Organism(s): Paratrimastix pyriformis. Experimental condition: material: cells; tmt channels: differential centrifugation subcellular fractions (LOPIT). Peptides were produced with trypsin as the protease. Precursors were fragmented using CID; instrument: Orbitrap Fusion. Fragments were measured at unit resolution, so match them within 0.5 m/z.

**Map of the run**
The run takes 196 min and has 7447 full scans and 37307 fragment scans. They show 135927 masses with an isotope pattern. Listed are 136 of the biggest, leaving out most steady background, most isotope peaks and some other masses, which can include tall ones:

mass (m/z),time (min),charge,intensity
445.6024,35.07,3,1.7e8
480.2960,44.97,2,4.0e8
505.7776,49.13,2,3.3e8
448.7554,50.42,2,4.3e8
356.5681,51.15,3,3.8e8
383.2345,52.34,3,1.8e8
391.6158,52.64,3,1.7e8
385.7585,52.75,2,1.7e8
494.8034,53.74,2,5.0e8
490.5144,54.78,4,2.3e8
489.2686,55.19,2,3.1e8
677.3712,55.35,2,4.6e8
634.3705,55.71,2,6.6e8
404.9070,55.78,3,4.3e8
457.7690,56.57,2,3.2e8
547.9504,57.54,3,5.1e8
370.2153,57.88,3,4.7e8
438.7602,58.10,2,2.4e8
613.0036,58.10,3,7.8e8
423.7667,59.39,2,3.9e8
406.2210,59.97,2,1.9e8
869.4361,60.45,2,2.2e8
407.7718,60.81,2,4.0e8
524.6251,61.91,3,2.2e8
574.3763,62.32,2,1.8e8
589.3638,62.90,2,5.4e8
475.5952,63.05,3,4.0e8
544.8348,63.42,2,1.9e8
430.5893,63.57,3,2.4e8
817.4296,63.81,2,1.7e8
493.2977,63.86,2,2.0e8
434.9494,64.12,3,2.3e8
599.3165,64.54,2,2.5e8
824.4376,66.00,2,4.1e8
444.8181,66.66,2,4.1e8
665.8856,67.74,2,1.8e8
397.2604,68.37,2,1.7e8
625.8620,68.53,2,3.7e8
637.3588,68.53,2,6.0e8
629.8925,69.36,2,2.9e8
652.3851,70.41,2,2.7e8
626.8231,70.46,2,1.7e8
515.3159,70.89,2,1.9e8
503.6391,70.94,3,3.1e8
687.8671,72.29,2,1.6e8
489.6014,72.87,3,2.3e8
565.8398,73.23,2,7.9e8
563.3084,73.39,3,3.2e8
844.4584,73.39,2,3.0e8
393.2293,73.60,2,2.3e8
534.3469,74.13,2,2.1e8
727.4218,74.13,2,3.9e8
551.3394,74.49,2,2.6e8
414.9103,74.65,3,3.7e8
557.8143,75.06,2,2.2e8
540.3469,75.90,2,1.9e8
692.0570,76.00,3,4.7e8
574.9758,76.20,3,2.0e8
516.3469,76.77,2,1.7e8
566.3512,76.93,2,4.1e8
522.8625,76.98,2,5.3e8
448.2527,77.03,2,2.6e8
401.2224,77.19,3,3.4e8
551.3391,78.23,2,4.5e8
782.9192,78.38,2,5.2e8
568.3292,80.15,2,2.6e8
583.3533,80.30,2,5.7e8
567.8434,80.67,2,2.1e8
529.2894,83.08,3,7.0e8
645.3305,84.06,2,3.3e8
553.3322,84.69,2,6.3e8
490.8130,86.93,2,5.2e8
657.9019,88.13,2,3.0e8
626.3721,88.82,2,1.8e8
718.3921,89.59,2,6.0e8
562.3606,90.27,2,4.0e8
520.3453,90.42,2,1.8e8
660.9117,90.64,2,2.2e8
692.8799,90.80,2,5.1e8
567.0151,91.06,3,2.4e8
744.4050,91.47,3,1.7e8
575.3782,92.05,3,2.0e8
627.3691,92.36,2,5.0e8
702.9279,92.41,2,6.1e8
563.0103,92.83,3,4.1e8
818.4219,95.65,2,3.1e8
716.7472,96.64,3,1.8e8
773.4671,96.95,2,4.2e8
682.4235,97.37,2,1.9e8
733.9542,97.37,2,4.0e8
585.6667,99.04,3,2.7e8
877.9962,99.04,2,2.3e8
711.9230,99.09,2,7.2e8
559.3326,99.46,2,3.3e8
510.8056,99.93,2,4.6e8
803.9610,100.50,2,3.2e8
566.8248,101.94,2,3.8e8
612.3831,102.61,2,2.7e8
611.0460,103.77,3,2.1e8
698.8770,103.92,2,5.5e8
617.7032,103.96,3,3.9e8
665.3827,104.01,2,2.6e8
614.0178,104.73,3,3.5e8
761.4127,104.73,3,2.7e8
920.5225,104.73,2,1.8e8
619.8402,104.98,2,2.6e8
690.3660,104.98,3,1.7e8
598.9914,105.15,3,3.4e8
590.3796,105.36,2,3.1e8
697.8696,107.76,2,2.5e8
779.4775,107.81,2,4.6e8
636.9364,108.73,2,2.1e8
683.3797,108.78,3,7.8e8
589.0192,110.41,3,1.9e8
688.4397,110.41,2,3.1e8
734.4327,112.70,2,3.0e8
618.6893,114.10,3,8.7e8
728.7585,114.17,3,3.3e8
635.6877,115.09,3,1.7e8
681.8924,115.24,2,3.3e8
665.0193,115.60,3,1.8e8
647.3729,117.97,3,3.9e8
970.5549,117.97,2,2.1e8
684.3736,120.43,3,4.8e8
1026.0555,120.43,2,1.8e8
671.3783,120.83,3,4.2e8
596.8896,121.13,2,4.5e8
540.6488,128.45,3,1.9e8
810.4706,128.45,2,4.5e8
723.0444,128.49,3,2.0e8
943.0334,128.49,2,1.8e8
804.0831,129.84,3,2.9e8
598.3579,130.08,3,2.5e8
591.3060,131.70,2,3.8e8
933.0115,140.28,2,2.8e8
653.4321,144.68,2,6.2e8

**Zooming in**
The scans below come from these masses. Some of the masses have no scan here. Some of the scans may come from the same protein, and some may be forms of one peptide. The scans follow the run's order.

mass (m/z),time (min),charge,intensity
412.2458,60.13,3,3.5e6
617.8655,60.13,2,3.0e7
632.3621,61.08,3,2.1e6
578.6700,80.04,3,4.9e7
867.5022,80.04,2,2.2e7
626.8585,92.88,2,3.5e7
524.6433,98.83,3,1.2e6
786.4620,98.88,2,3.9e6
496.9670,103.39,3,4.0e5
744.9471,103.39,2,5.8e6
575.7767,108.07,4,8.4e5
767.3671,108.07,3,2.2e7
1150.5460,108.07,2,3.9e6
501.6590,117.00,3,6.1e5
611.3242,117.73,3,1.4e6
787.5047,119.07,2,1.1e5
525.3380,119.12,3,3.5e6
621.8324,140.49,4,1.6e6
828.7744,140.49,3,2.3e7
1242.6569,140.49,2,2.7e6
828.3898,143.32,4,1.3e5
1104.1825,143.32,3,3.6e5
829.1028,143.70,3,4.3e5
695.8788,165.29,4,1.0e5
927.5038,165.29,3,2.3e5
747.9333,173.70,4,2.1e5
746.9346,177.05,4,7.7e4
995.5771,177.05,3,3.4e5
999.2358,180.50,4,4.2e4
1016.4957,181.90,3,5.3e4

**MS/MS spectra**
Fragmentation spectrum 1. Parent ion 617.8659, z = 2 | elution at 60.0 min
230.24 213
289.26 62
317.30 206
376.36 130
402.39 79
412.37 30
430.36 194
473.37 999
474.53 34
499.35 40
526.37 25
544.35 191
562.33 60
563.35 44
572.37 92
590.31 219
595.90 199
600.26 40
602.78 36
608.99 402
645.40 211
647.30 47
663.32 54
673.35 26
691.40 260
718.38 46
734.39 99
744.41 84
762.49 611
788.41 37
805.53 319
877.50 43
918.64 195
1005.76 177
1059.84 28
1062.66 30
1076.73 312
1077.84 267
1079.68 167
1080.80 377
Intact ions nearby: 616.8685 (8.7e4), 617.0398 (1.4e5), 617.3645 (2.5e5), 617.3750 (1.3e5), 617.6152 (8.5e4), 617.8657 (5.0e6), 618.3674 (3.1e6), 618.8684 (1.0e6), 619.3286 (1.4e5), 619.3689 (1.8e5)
Peptide candidates:
#1 [+229.1629]-SLC[+57.0215]TAPK[+229.1629] (secure, 99%)
From: Uncharacterized protein (PAPYR_6508, A0ABQ8UHC5)
Fragment matches:
376.36 y1
473.37 y2
544.35 y3
645.40 y4
805.53 y5
918.64 y6
317.30 b1
430.36 b2
590.31 b3
691.40 b4
762.49 b5
526.37 y3-H2O
788.41 y5-NH3
412.37 b2-H2O
572.37 b3-H2O
673.35 b4-H2O
744.41 b5-H2O
289.26 a1
402.39 a2
562.33 a3
608.99 precursor-H2O++
474.53 y2 M+1

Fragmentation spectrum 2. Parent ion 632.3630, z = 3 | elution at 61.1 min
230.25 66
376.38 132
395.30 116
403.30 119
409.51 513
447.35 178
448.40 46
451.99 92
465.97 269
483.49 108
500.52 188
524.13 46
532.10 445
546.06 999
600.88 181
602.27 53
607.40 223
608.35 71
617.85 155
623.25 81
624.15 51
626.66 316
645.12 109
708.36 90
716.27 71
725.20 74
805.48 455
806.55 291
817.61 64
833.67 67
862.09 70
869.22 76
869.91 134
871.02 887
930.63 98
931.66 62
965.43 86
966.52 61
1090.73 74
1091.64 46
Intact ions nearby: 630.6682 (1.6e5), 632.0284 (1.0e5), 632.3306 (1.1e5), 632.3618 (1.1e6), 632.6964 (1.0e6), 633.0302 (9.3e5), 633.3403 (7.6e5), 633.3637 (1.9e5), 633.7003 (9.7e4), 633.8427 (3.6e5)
Peptide candidates:
#1 [+229.1629]-K[+229.1629]TEIC[+57.0215]PTC[+57.0215]AK[+229.1629] (secure, 99%)
From: Pre-mRNA-splicing factor RBM22 (PAPYR_4879, A0ABQ8UN12)
Fragment matches:
376.38 y1
447.35 y2
607.40 y3
708.36 y4
805.48 y5
403.30 y5++
965.43 y6
483.49 y6++
817.61 b3
409.51 b3++
930.63 b4
465.97 b4++
1090.73 b5
546.06 b5++
645.12 b7++
725.20 b8++
626.66 precursor-H2O+++
448.40 y2 M+1
608.35 y3 M+1
806.55 y5 M+1
931.66 b4 M+1
966.52 y6 M+1
1091.64 b5 M+1

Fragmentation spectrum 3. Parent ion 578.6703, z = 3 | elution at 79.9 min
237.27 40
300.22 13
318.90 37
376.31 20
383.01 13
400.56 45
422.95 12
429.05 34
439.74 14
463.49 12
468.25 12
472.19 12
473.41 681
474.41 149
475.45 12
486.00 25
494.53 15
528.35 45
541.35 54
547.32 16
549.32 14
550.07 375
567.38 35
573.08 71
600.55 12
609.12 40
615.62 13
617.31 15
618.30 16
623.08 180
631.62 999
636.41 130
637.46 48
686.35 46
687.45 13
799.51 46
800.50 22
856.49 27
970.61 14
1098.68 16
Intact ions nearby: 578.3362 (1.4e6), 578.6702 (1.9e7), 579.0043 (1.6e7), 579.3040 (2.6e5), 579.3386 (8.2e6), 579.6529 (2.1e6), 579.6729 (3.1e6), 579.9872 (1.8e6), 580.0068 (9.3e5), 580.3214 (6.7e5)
Peptide candidates:
#1 [+229.1629]-QAVSALGNQYPK[+229.1629] (secure, 99%)
From: a variant or close relative of ALG3 protein (PAPYR_10632, A0ABQ8U8D8)
Fragment matches:
376.31 y1
473.41 y2
237.27 y2++
636.41 y3
318.90 y3++
528.35 b3
686.35 b5
799.51 b6
400.56 b6++
856.49 b7
429.05 b7++
970.61 b8
486.00 b8++
550.07 b9++
631.62 b10++
474.41 y2 M+1
637.46 y3 M+1
687.45 b5 M+1
800.50 b6 M+1

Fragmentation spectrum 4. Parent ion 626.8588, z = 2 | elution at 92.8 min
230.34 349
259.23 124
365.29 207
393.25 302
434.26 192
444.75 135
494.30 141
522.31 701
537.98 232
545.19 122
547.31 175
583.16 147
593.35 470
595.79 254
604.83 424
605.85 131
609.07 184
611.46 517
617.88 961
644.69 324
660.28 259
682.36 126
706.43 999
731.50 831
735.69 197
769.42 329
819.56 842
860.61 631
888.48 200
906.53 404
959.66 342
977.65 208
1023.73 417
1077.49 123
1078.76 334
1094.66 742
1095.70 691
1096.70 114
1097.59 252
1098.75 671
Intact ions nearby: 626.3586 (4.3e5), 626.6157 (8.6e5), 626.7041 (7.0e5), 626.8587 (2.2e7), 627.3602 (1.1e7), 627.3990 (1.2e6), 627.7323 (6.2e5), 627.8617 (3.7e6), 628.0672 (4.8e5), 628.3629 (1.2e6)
Peptide candidates:
#1 [+229.1629]-YEALLSATR (secure, 99%)
From: Uncharacterized protein (PAPYR_6508, A0ABQ8UHC5)
Fragment matches:
434.26 y4
547.31 y5
731.50 y7
860.61 y8
393.25 b1
522.31 b2
593.35 b3
706.43 b4
819.56 b5
906.53 b6
977.65 b7
1078.76 b8
259.23 y2-NH3
888.48 b6-H2O
365.29 a1
494.30 a2
617.88 precursor-H2O++

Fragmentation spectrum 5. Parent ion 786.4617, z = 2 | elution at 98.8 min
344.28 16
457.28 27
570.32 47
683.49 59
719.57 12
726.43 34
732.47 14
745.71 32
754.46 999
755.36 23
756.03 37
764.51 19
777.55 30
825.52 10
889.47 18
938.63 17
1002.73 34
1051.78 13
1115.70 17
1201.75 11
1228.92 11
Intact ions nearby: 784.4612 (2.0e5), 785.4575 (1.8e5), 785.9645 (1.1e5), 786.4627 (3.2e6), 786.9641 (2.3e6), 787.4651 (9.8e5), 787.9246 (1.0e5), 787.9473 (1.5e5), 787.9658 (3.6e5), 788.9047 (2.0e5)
Peptide candidates:
#1 [+229.1629]-NLILVGGM[+15.9949]GTPVR (probable, 90%)
From: Uncharacterized protein (PAPYR_6508, A0ABQ8UHC5)
Fragment matches:
1002.73 y10
344.28 b1
457.28 b2
570.32 b3
683.49 b4
1201.75 b10
754.46 a5
777.55 precursor-H2O++

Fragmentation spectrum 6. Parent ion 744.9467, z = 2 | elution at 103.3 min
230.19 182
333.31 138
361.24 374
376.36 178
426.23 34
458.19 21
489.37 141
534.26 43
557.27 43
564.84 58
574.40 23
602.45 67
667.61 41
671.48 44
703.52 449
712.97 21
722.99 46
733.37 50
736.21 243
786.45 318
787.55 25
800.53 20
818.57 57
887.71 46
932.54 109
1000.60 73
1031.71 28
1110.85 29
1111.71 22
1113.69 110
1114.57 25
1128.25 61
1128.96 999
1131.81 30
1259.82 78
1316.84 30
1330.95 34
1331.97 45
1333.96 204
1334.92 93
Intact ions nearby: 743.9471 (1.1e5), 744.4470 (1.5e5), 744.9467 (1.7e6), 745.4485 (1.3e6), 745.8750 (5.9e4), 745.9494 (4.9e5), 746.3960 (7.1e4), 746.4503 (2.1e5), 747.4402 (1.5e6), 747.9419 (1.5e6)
Peptide candidates:
#1 [+229.1629]-MPVNDTLLK[+229.1629] (secure, 99%)
From: Pre-mRNA-splicing factor RBM22 (PAPYR_4879, A0ABQ8UN12)
Fragment matches:
376.36 y1
489.37 y2
602.45 y3
703.52 y4
818.57 y5
932.54 y6
1031.71 y7
1128.96 y8
564.84 y8++
361.24 b1
557.27 b3
671.48 b4
786.45 b5
1000.60 b7
1113.69 b8
800.53 y5-H2O
1110.85 y8-H2O
333.31 a1
736.21 precursor-H2O++
787.55 b5 M+1
1114.57 b8 M+1

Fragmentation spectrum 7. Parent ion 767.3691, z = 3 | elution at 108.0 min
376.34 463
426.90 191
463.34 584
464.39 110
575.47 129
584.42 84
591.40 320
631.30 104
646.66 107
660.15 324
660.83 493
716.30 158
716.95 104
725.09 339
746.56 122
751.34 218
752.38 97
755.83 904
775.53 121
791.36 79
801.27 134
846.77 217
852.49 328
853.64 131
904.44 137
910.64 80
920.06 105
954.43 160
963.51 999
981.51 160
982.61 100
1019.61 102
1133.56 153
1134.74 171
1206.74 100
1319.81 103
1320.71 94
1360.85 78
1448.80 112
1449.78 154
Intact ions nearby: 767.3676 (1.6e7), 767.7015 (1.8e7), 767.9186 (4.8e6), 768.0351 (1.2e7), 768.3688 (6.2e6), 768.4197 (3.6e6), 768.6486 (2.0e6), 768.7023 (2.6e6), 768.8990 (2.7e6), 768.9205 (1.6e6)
Peptide candidates:
#1 [+229.1629]-SQWC[+57.0215]LDNWETC[+57.0215]QSK[+229.1629] (secure, 99%)
From: Uncharacterized protein (PAPYR_6508, A0ABQ8UHC5)
Fragment matches:
376.34 y1
463.34 y2
591.40 y3
751.34 y4
852.49 y5
426.90 y5++
981.51 y6
584.42 y7++
755.83 y10++
631.30 b3
791.36 b4
904.44 b5
1019.61 b6
1133.56 b7
660.15 b8++
1448.80 b9
725.09 b9++
775.53 b10++
575.47 y7-H2O++
746.56 y10-H2O++
910.64 b12-H2O++
716.30 b9-H2O++ or b9-NH3++
464.39 y2 M+1
752.38 y4 M+1
853.64 y5 M+1
982.61 y6 M+1

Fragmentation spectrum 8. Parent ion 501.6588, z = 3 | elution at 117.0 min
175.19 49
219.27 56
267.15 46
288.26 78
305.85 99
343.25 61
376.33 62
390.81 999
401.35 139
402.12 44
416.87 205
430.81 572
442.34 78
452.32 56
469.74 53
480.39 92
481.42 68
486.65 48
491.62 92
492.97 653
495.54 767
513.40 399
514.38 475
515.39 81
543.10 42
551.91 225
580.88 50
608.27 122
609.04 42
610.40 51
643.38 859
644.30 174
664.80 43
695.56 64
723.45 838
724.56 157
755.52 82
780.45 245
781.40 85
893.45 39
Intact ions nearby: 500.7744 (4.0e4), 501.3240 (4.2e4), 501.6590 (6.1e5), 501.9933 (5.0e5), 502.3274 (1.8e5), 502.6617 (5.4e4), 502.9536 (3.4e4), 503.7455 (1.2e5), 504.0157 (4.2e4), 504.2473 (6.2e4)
Peptide candidates:
#1 [+229.1629]-LVAPLHELLLR (secure, 99%)
From: Uncharacterized protein (PAPYR_6508, A0ABQ8UHC5)
Fragment matches:
175.19 y1
288.26 y2
401.35 y3
514.38 y4
643.38 y5
780.45 y6
390.81 y6++
893.45 y7
580.88 y10++
343.25 b1
442.34 b2
513.40 b3
610.40 b4
305.85 b4++
723.45 b5
430.81 b6++
495.54 b7++
551.91 b8++
608.27 b9++
515.39 y4 M+1
644.30 y5 M+1
724.56 b5 M+1
781.40 y6 M+1

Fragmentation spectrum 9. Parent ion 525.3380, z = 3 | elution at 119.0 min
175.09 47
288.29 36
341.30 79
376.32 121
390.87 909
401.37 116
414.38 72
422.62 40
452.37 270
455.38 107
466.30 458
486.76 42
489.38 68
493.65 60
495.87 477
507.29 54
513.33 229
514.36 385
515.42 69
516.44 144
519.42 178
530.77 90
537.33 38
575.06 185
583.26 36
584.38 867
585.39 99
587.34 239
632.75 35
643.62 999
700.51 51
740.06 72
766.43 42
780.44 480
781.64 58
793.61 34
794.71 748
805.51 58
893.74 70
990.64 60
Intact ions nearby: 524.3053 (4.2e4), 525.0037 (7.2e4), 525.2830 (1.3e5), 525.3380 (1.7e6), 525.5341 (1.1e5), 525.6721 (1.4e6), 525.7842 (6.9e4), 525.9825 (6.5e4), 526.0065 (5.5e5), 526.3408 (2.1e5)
Against scan 8, the neutral mass is about 71.04 Da heavier. The peaks in common include scan 8's y1, y2, y3, y4, y5, y6, y6++ and y7. Shifted by that mass, divided by the ion's charge: that scan's b1 to 414.38 (b2 here), b2 to 513.33 (b3 here), b3 to 584.38 (b4 here), b5 to 794.71 (b6 here), b6++ to 466.30 (b7++ here).
Peptide candidates:
#1 [+229.1629]-ALVAPLHELLLR (secure, 99%)
From: Uncharacterized protein (PAPYR_6508, A0ABQ8UHC5)
Fragment matches:
175.09 y1
288.29 y2
401.37 y3
514.36 y4
643.62 y5
780.44 y6
390.87 y6++
893.74 y7
990.64 y8
495.87 y8++
414.38 b2
513.33 b3
584.38 b4
794.71 b6
466.30 b7++
530.77 b8++
587.34 b9++
700.51 b11++
519.42 precursor-H2O+++
515.42 y4 M+1
585.39 b4 M+1
781.64 y6 M+1

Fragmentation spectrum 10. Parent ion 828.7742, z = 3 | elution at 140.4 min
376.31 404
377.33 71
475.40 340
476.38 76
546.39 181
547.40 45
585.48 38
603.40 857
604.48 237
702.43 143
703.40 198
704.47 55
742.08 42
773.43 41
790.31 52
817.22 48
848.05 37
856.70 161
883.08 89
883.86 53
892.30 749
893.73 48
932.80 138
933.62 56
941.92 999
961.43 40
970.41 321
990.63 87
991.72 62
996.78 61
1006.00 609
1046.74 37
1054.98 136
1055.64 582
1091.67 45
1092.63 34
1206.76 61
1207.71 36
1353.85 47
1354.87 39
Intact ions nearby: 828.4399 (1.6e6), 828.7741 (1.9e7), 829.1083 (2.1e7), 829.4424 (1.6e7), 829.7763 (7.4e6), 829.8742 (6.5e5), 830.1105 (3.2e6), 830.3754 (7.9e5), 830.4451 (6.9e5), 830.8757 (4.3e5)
Peptide candidates:
#1 [+229.1629]-QMTISSLTDFENDAVGAVK[+229.1629] (secure, 99%)
From: Uncharacterized protein (PAPYR_6508, A0ABQ8UHC5)
Fragment matches:
376.31 y1
475.40 y2
546.39 y3
603.40 y4
702.43 y5
703.40 b4
990.63 b7
1091.67 b8
1206.76 b9
1353.85 b10
742.08 b11++
856.70 b13++
892.30 b14++
941.92 b15++
970.41 b16++
585.48 y4-H2O
932.80 b15-H2O++
883.08 b14-H2O++ or y15-NH3++
1054.98 b18++ or y18-H2O++
377.33 y1 M+1
476.38 y2 M+1
547.40 y3 M+1
604.48 y4 M+1
704.47 b4 M+1
991.72 b7 M+1
1092.63 b8 M+1
1207.71 b9 M+1
1354.87 b10 M+1

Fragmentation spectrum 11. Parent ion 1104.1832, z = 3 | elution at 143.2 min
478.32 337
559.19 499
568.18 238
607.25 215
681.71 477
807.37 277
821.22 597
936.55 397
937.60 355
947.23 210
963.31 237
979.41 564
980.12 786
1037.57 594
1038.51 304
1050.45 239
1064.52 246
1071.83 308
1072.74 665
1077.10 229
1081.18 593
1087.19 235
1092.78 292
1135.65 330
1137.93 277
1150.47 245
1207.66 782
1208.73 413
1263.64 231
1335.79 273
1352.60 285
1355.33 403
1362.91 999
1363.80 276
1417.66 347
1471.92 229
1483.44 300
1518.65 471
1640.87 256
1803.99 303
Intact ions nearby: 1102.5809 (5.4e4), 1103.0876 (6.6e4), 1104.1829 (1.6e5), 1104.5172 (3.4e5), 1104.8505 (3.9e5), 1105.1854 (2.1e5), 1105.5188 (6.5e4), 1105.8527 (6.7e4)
Peptide candidates:
#1 [+229.1629]-SSMVAEETAQVDYYTAQGLTEEAEMATR (secure, 99%)
From: Uncharacterized protein (PAPYR_6508, A0ABQ8UHC5)
Fragment matches:
478.32 y4
607.25 y5
807.37 y7
936.55 y8
1037.57 y9
1150.47 y10
1207.66 y11
1335.79 y12
1064.52 b8
1135.65 b9
1263.64 b10
1362.91 b11
1640.87 b13
1803.99 b14
1081.18 b18++
1137.93 b19++
1352.60 b23++
1518.65 b26++
1038.51 y9 M+1
1208.73 y11 M+1
1363.80 b11 M+1

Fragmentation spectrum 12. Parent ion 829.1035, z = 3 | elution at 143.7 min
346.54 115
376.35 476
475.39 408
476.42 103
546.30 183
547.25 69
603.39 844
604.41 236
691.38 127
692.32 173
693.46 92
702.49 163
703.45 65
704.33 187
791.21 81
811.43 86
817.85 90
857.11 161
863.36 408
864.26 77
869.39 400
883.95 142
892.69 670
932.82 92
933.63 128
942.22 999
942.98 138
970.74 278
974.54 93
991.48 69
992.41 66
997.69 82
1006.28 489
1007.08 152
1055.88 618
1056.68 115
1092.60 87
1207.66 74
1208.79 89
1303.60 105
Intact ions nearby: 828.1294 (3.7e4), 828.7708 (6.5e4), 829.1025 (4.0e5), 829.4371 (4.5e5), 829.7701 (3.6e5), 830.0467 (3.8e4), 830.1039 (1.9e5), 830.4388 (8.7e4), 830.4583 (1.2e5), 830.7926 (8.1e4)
Against scan 10, the neutral mass is about 0.99 Da heavier. Recurring here: scan 10's b14++, b15++, b16++, y1, y2, y3, y4 and y5.
Peptide candidates:
#1 [+229.1629]-Q[+0.9840]MTISSLTDFENDAVGAVK[+229.1629] (probable, 95%)
From: Uncharacterized protein (PAPYR_6508, A0ABQ8UHC5)
Fragment matches:
376.35 y1
475.39 y2
546.30 y3
603.39 y4
702.49 y5
704.33 b4
991.48 b7
1092.60 b8
1207.66 b9
857.11 b13++
892.69 b14++
942.22 b15++
970.74 b16++
1006.28 b17++
1055.88 b18++
974.54 b7-NH3
476.42 y2 M+1
547.25 y3 M+1
703.45 y5 M+1

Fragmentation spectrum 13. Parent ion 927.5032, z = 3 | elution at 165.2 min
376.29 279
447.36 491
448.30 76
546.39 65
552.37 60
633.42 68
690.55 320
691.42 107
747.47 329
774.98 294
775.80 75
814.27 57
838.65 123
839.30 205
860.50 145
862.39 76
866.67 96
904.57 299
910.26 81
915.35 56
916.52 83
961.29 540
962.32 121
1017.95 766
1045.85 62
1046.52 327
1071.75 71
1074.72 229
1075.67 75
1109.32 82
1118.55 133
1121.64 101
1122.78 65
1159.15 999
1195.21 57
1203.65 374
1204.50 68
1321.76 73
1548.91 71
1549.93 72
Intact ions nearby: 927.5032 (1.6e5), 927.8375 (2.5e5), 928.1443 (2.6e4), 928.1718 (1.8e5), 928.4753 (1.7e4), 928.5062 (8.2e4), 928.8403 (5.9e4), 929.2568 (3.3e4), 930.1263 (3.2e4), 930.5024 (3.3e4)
Peptide candidates:
#1 [+229.1629]-GADLFESTAAENIGAMIIGGSVAK[+229.1629] (secure, 99%)
From: H(+)-exporting diphosphatase (PAPYR_2954, A0ABQ8UNG3)
Fragment matches:
376.29 y1
447.36 y2
546.39 y3
633.42 y4
690.55 y5
747.47 y6
860.50 y7
916.52 y17++
862.39 b6
1121.64 b9
1321.76 b11
1548.91 b13
774.98 b13++
839.30 b15++
904.57 b16++
961.29 b17++
1017.95 b18++
1046.52 b19++
1074.72 b20++
1118.55 b21++
1109.32 b21-H2O++
448.30 y2 M+1
691.42 y5 M+1
1122.78 b9 M+1
1549.93 b13 M+1

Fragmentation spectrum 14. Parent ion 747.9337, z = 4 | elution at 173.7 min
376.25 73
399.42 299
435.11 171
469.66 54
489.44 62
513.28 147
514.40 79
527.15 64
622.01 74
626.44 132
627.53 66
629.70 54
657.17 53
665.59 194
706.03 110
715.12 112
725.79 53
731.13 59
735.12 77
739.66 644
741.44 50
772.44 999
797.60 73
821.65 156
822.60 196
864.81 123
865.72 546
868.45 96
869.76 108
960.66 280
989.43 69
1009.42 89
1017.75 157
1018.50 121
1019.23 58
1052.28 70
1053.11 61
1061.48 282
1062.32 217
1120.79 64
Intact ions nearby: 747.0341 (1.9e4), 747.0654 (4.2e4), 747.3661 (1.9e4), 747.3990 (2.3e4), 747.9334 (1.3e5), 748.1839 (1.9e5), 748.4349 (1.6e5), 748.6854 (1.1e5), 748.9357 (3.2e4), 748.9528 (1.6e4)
Peptide candidates:
#1 [+229.1629]-VLALNGASDW[+3.9949]SVPTALVAPLHELLLR (uncertain, 40%)
From: Uncharacterized protein (PAPYR_6508, A0ABQ8UHC5), if the peptide is right
Fragment matches:
1061.48 y9
821.65 y15++
864.81 y16++
1017.75 y18++
513.28 b3
626.44 b4
797.60 b6
399.42 b6++
868.45 b7
772.44 b13++ or y14++
627.53 b4 M+1
1062.32 y9 M+1

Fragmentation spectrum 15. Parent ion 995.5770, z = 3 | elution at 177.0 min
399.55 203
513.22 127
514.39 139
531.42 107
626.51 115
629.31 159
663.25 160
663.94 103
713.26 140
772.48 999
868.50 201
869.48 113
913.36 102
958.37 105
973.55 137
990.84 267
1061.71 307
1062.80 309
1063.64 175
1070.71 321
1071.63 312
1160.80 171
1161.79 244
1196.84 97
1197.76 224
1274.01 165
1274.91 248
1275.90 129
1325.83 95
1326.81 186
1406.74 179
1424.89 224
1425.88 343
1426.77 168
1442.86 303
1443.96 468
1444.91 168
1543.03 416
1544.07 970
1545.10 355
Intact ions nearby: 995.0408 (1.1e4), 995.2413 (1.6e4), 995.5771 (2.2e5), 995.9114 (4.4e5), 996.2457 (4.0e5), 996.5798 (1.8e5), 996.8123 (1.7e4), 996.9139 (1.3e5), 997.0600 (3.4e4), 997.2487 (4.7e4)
Peptide candidates:
#1 [+229.1629]-VLALNGASDWSVPTALVAPLHELLLR (probable, 90%)
From: Uncharacterized protein (PAPYR_6508, A0ABQ8UHC5)
Fragment matches:
514.39 y4
990.84 y8
1061.71 y9
531.42 y9++
1160.80 y10
1274.01 y11
1543.03 y14
958.37 y17++
626.51 b4
399.55 b6++
868.50 b7
1070.71 b9
1442.86 b12
913.36 b16++
1325.83 b11-H2O
1424.89 b12-H2O
1425.88 b12-NH3
1326.81 b11-NH3 or y12-H2O
869.48 b7 M+1
1426.77 b12-NH3 M+1

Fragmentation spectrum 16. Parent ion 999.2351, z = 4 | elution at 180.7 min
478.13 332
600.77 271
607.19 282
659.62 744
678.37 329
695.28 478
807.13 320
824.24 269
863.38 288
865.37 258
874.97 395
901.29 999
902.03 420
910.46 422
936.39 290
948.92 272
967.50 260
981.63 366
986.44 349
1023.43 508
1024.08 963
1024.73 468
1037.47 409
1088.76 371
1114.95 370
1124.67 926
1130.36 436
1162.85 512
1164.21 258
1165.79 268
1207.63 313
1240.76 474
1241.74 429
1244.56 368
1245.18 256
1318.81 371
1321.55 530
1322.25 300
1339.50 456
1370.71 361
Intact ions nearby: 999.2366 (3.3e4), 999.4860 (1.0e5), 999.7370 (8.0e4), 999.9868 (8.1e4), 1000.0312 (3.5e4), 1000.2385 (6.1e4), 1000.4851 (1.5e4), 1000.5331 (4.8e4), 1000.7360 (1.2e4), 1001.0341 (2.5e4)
Compared with scan 11, this peptide measures about 683.38 Da heavier. Shared peaks include scan 11's y4, y5, y7, y8, y9 and y11.
Peptide candidates:
#1 [+229.1629]-LVETQLSSMVAEETAQVDYYTAQGLTEEAEMATR (probable, 90%)
From: Uncharacterized protein (PAPYR_6508, A0ABQ8UHC5)
Fragment matches:
478.13 y4
607.19 y5
678.37 y6
807.13 y7
936.39 y8
1037.47 y9
1207.63 y11
1024.73 y18++
1088.76 y19++
1339.50 y24++
824.24 b13++
1023.43 b17++
1162.85 b19++
1244.56 b20++
1165.79 y21-H2O++

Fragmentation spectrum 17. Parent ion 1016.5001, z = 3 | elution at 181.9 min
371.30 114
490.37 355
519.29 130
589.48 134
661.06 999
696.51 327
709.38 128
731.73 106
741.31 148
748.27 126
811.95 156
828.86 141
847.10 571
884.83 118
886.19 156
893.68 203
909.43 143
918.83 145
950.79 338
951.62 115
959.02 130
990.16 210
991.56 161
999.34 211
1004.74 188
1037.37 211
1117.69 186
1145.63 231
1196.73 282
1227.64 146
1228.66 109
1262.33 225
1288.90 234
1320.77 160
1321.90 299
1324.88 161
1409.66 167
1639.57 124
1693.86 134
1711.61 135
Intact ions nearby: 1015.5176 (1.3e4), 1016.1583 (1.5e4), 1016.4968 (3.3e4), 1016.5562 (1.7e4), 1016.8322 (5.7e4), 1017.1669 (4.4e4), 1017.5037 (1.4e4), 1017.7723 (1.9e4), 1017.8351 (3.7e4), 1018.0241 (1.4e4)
Peptide candidates: unidentified

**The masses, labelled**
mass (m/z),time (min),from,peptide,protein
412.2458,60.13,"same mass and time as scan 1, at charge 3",[+229.1629]-SLC[+57.0215]TAPK[+229.1629],Uncharacterized protein (A0ABQ8UHC5)
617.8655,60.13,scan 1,[+229.1629]-SLC[+57.0215]TAPK[+229.1629],Uncharacterized protein (A0ABQ8UHC5)
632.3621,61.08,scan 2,[+229.1629]-K[+229.1629]TEIC[+57.0215]PTC[+57.0215]AK[+229.1629],Pre-mRNA-splicing factor RBM22 (A0ABQ8UN12)
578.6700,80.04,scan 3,[+229.1629]-QAVSALGNQYPK[+229.1629],a variant or close relative of ALG3 protein (A0ABQ8U8D8)
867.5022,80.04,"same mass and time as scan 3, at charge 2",[+229.1629]-QAVSALGNQYPK[+229.1629],a variant or close relative of ALG3 protein (A0ABQ8U8D8)
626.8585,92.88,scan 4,[+229.1629]-YEALLSATR,Uncharacterized protein (A0ABQ8UHC5)
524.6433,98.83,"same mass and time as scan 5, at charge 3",[+229.1629]-NLILVGGM[+15.9949]GTPVR,Uncharacterized protein (A0ABQ8UHC5)
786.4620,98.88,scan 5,[+229.1629]-NLILVGGM[+15.9949]GTPVR,Uncharacterized protein (A0ABQ8UHC5)
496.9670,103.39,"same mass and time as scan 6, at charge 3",[+229.1629]-MPVNDTLLK[+229.1629],Pre-mRNA-splicing factor RBM22 (A0ABQ8UN12)
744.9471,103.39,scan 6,[+229.1629]-MPVNDTLLK[+229.1629],Pre-mRNA-splicing factor RBM22 (A0ABQ8UN12)
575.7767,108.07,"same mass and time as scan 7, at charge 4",[+229.1629]-SQWC[+57.0215]LDNWETC[+57.0215]QSK[+229.1629],Uncharacterized protein (A0ABQ8UHC5)
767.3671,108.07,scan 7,[+229.1629]-SQWC[+57.0215]LDNWETC[+57.0215]QSK[+229.1629],Uncharacterized protein (A0ABQ8UHC5)
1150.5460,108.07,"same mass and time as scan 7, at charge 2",[+229.1629]-SQWC[+57.0215]LDNWETC[+57.0215]QSK[+229.1629],Uncharacterized protein (A0ABQ8UHC5)
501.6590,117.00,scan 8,[+229.1629]-LVAPLHELLLR,Uncharacterized protein (A0ABQ8UHC5)
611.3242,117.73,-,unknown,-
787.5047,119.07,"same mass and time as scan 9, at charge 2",[+229.1629]-ALVAPLHELLLR,Uncharacterized protein (A0ABQ8UHC5)
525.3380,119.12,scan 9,[+229.1629]-ALVAPLHELLLR,Uncharacterized protein (A0ABQ8UHC5)
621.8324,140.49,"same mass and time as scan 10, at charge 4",[+229.1629]-QMTISSLTDFENDAVGAVK[+229.1629],Uncharacterized protein (A0ABQ8UHC5)
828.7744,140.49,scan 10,[+229.1629]-QMTISSLTDFENDAVGAVK[+229.1629],Uncharacterized protein (A0ABQ8UHC5)
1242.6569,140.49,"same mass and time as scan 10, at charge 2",[+229.1629]-QMTISSLTDFENDAVGAVK[+229.1629],Uncharacterized protein (A0ABQ8UHC5)
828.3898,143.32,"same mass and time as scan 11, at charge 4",[+229.1629]-SSMVAEETAQVDYYTAQGLTEEAEMATR,Uncharacterized protein (A0ABQ8UHC5)
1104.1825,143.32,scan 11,[+229.1629]-SSMVAEETAQVDYYTAQGLTEEAEMATR,Uncharacterized protein (A0ABQ8UHC5)
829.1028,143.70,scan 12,[+229.1629]-Q[+0.9840]MTISSLTDFENDAVGAVK[+229.1629],Uncharacterized protein (A0ABQ8UHC5)
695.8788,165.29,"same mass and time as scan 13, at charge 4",[+229.1629]-GADLFESTAAENIGAMIIGGSVAK[+229.1629],H(+)-exporting diphosphatase (A0ABQ8UNG3)
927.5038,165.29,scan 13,[+229.1629]-GADLFESTAAENIGAMIIGGSVAK[+229.1629],H(+)-exporting diphosphatase (A0ABQ8UNG3)
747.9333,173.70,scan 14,[+229.1629]-VLALNGASDW[+3.9949]SVPTALVAPLHELLLR (only a guess),"Uncharacterized protein (A0ABQ8UHC5), if the peptide is right"
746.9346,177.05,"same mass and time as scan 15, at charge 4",[+229.1629]-VLALNGASDWSVPTALVAPLHELLLR,Uncharacterized protein (A0ABQ8UHC5)
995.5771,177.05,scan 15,[+229.1629]-VLALNGASDWSVPTALVAPLHELLLR,Uncharacterized protein (A0ABQ8UHC5)
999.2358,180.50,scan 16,[+229.1629]-LVETQLSSMVAEETAQVDYYTAQGLTEEAEMATR,Uncharacterized protein (A0ABQ8UHC5)
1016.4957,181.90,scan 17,unknown,-

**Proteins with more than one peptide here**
- Scans 1, 4, 5, 7, 8, 9, 10, 11, 12, 15 and 16: 10 peptides of Uncharacterized protein (PAPYR_6508, A0ABQ8UHC5). These scans cover residues 128-160, 196-208, 210-243, 294-302, 310-335 and 395-401 of its 456 residues. Scan 14 may belong here too.
- Scans 2 and 6: 2 peptides of Pre-mRNA-splicing factor RBM22 (PAPYR_4879, A0ABQ8UN12). These scans cover residues 57-66 and 136-144 of its 474 residues.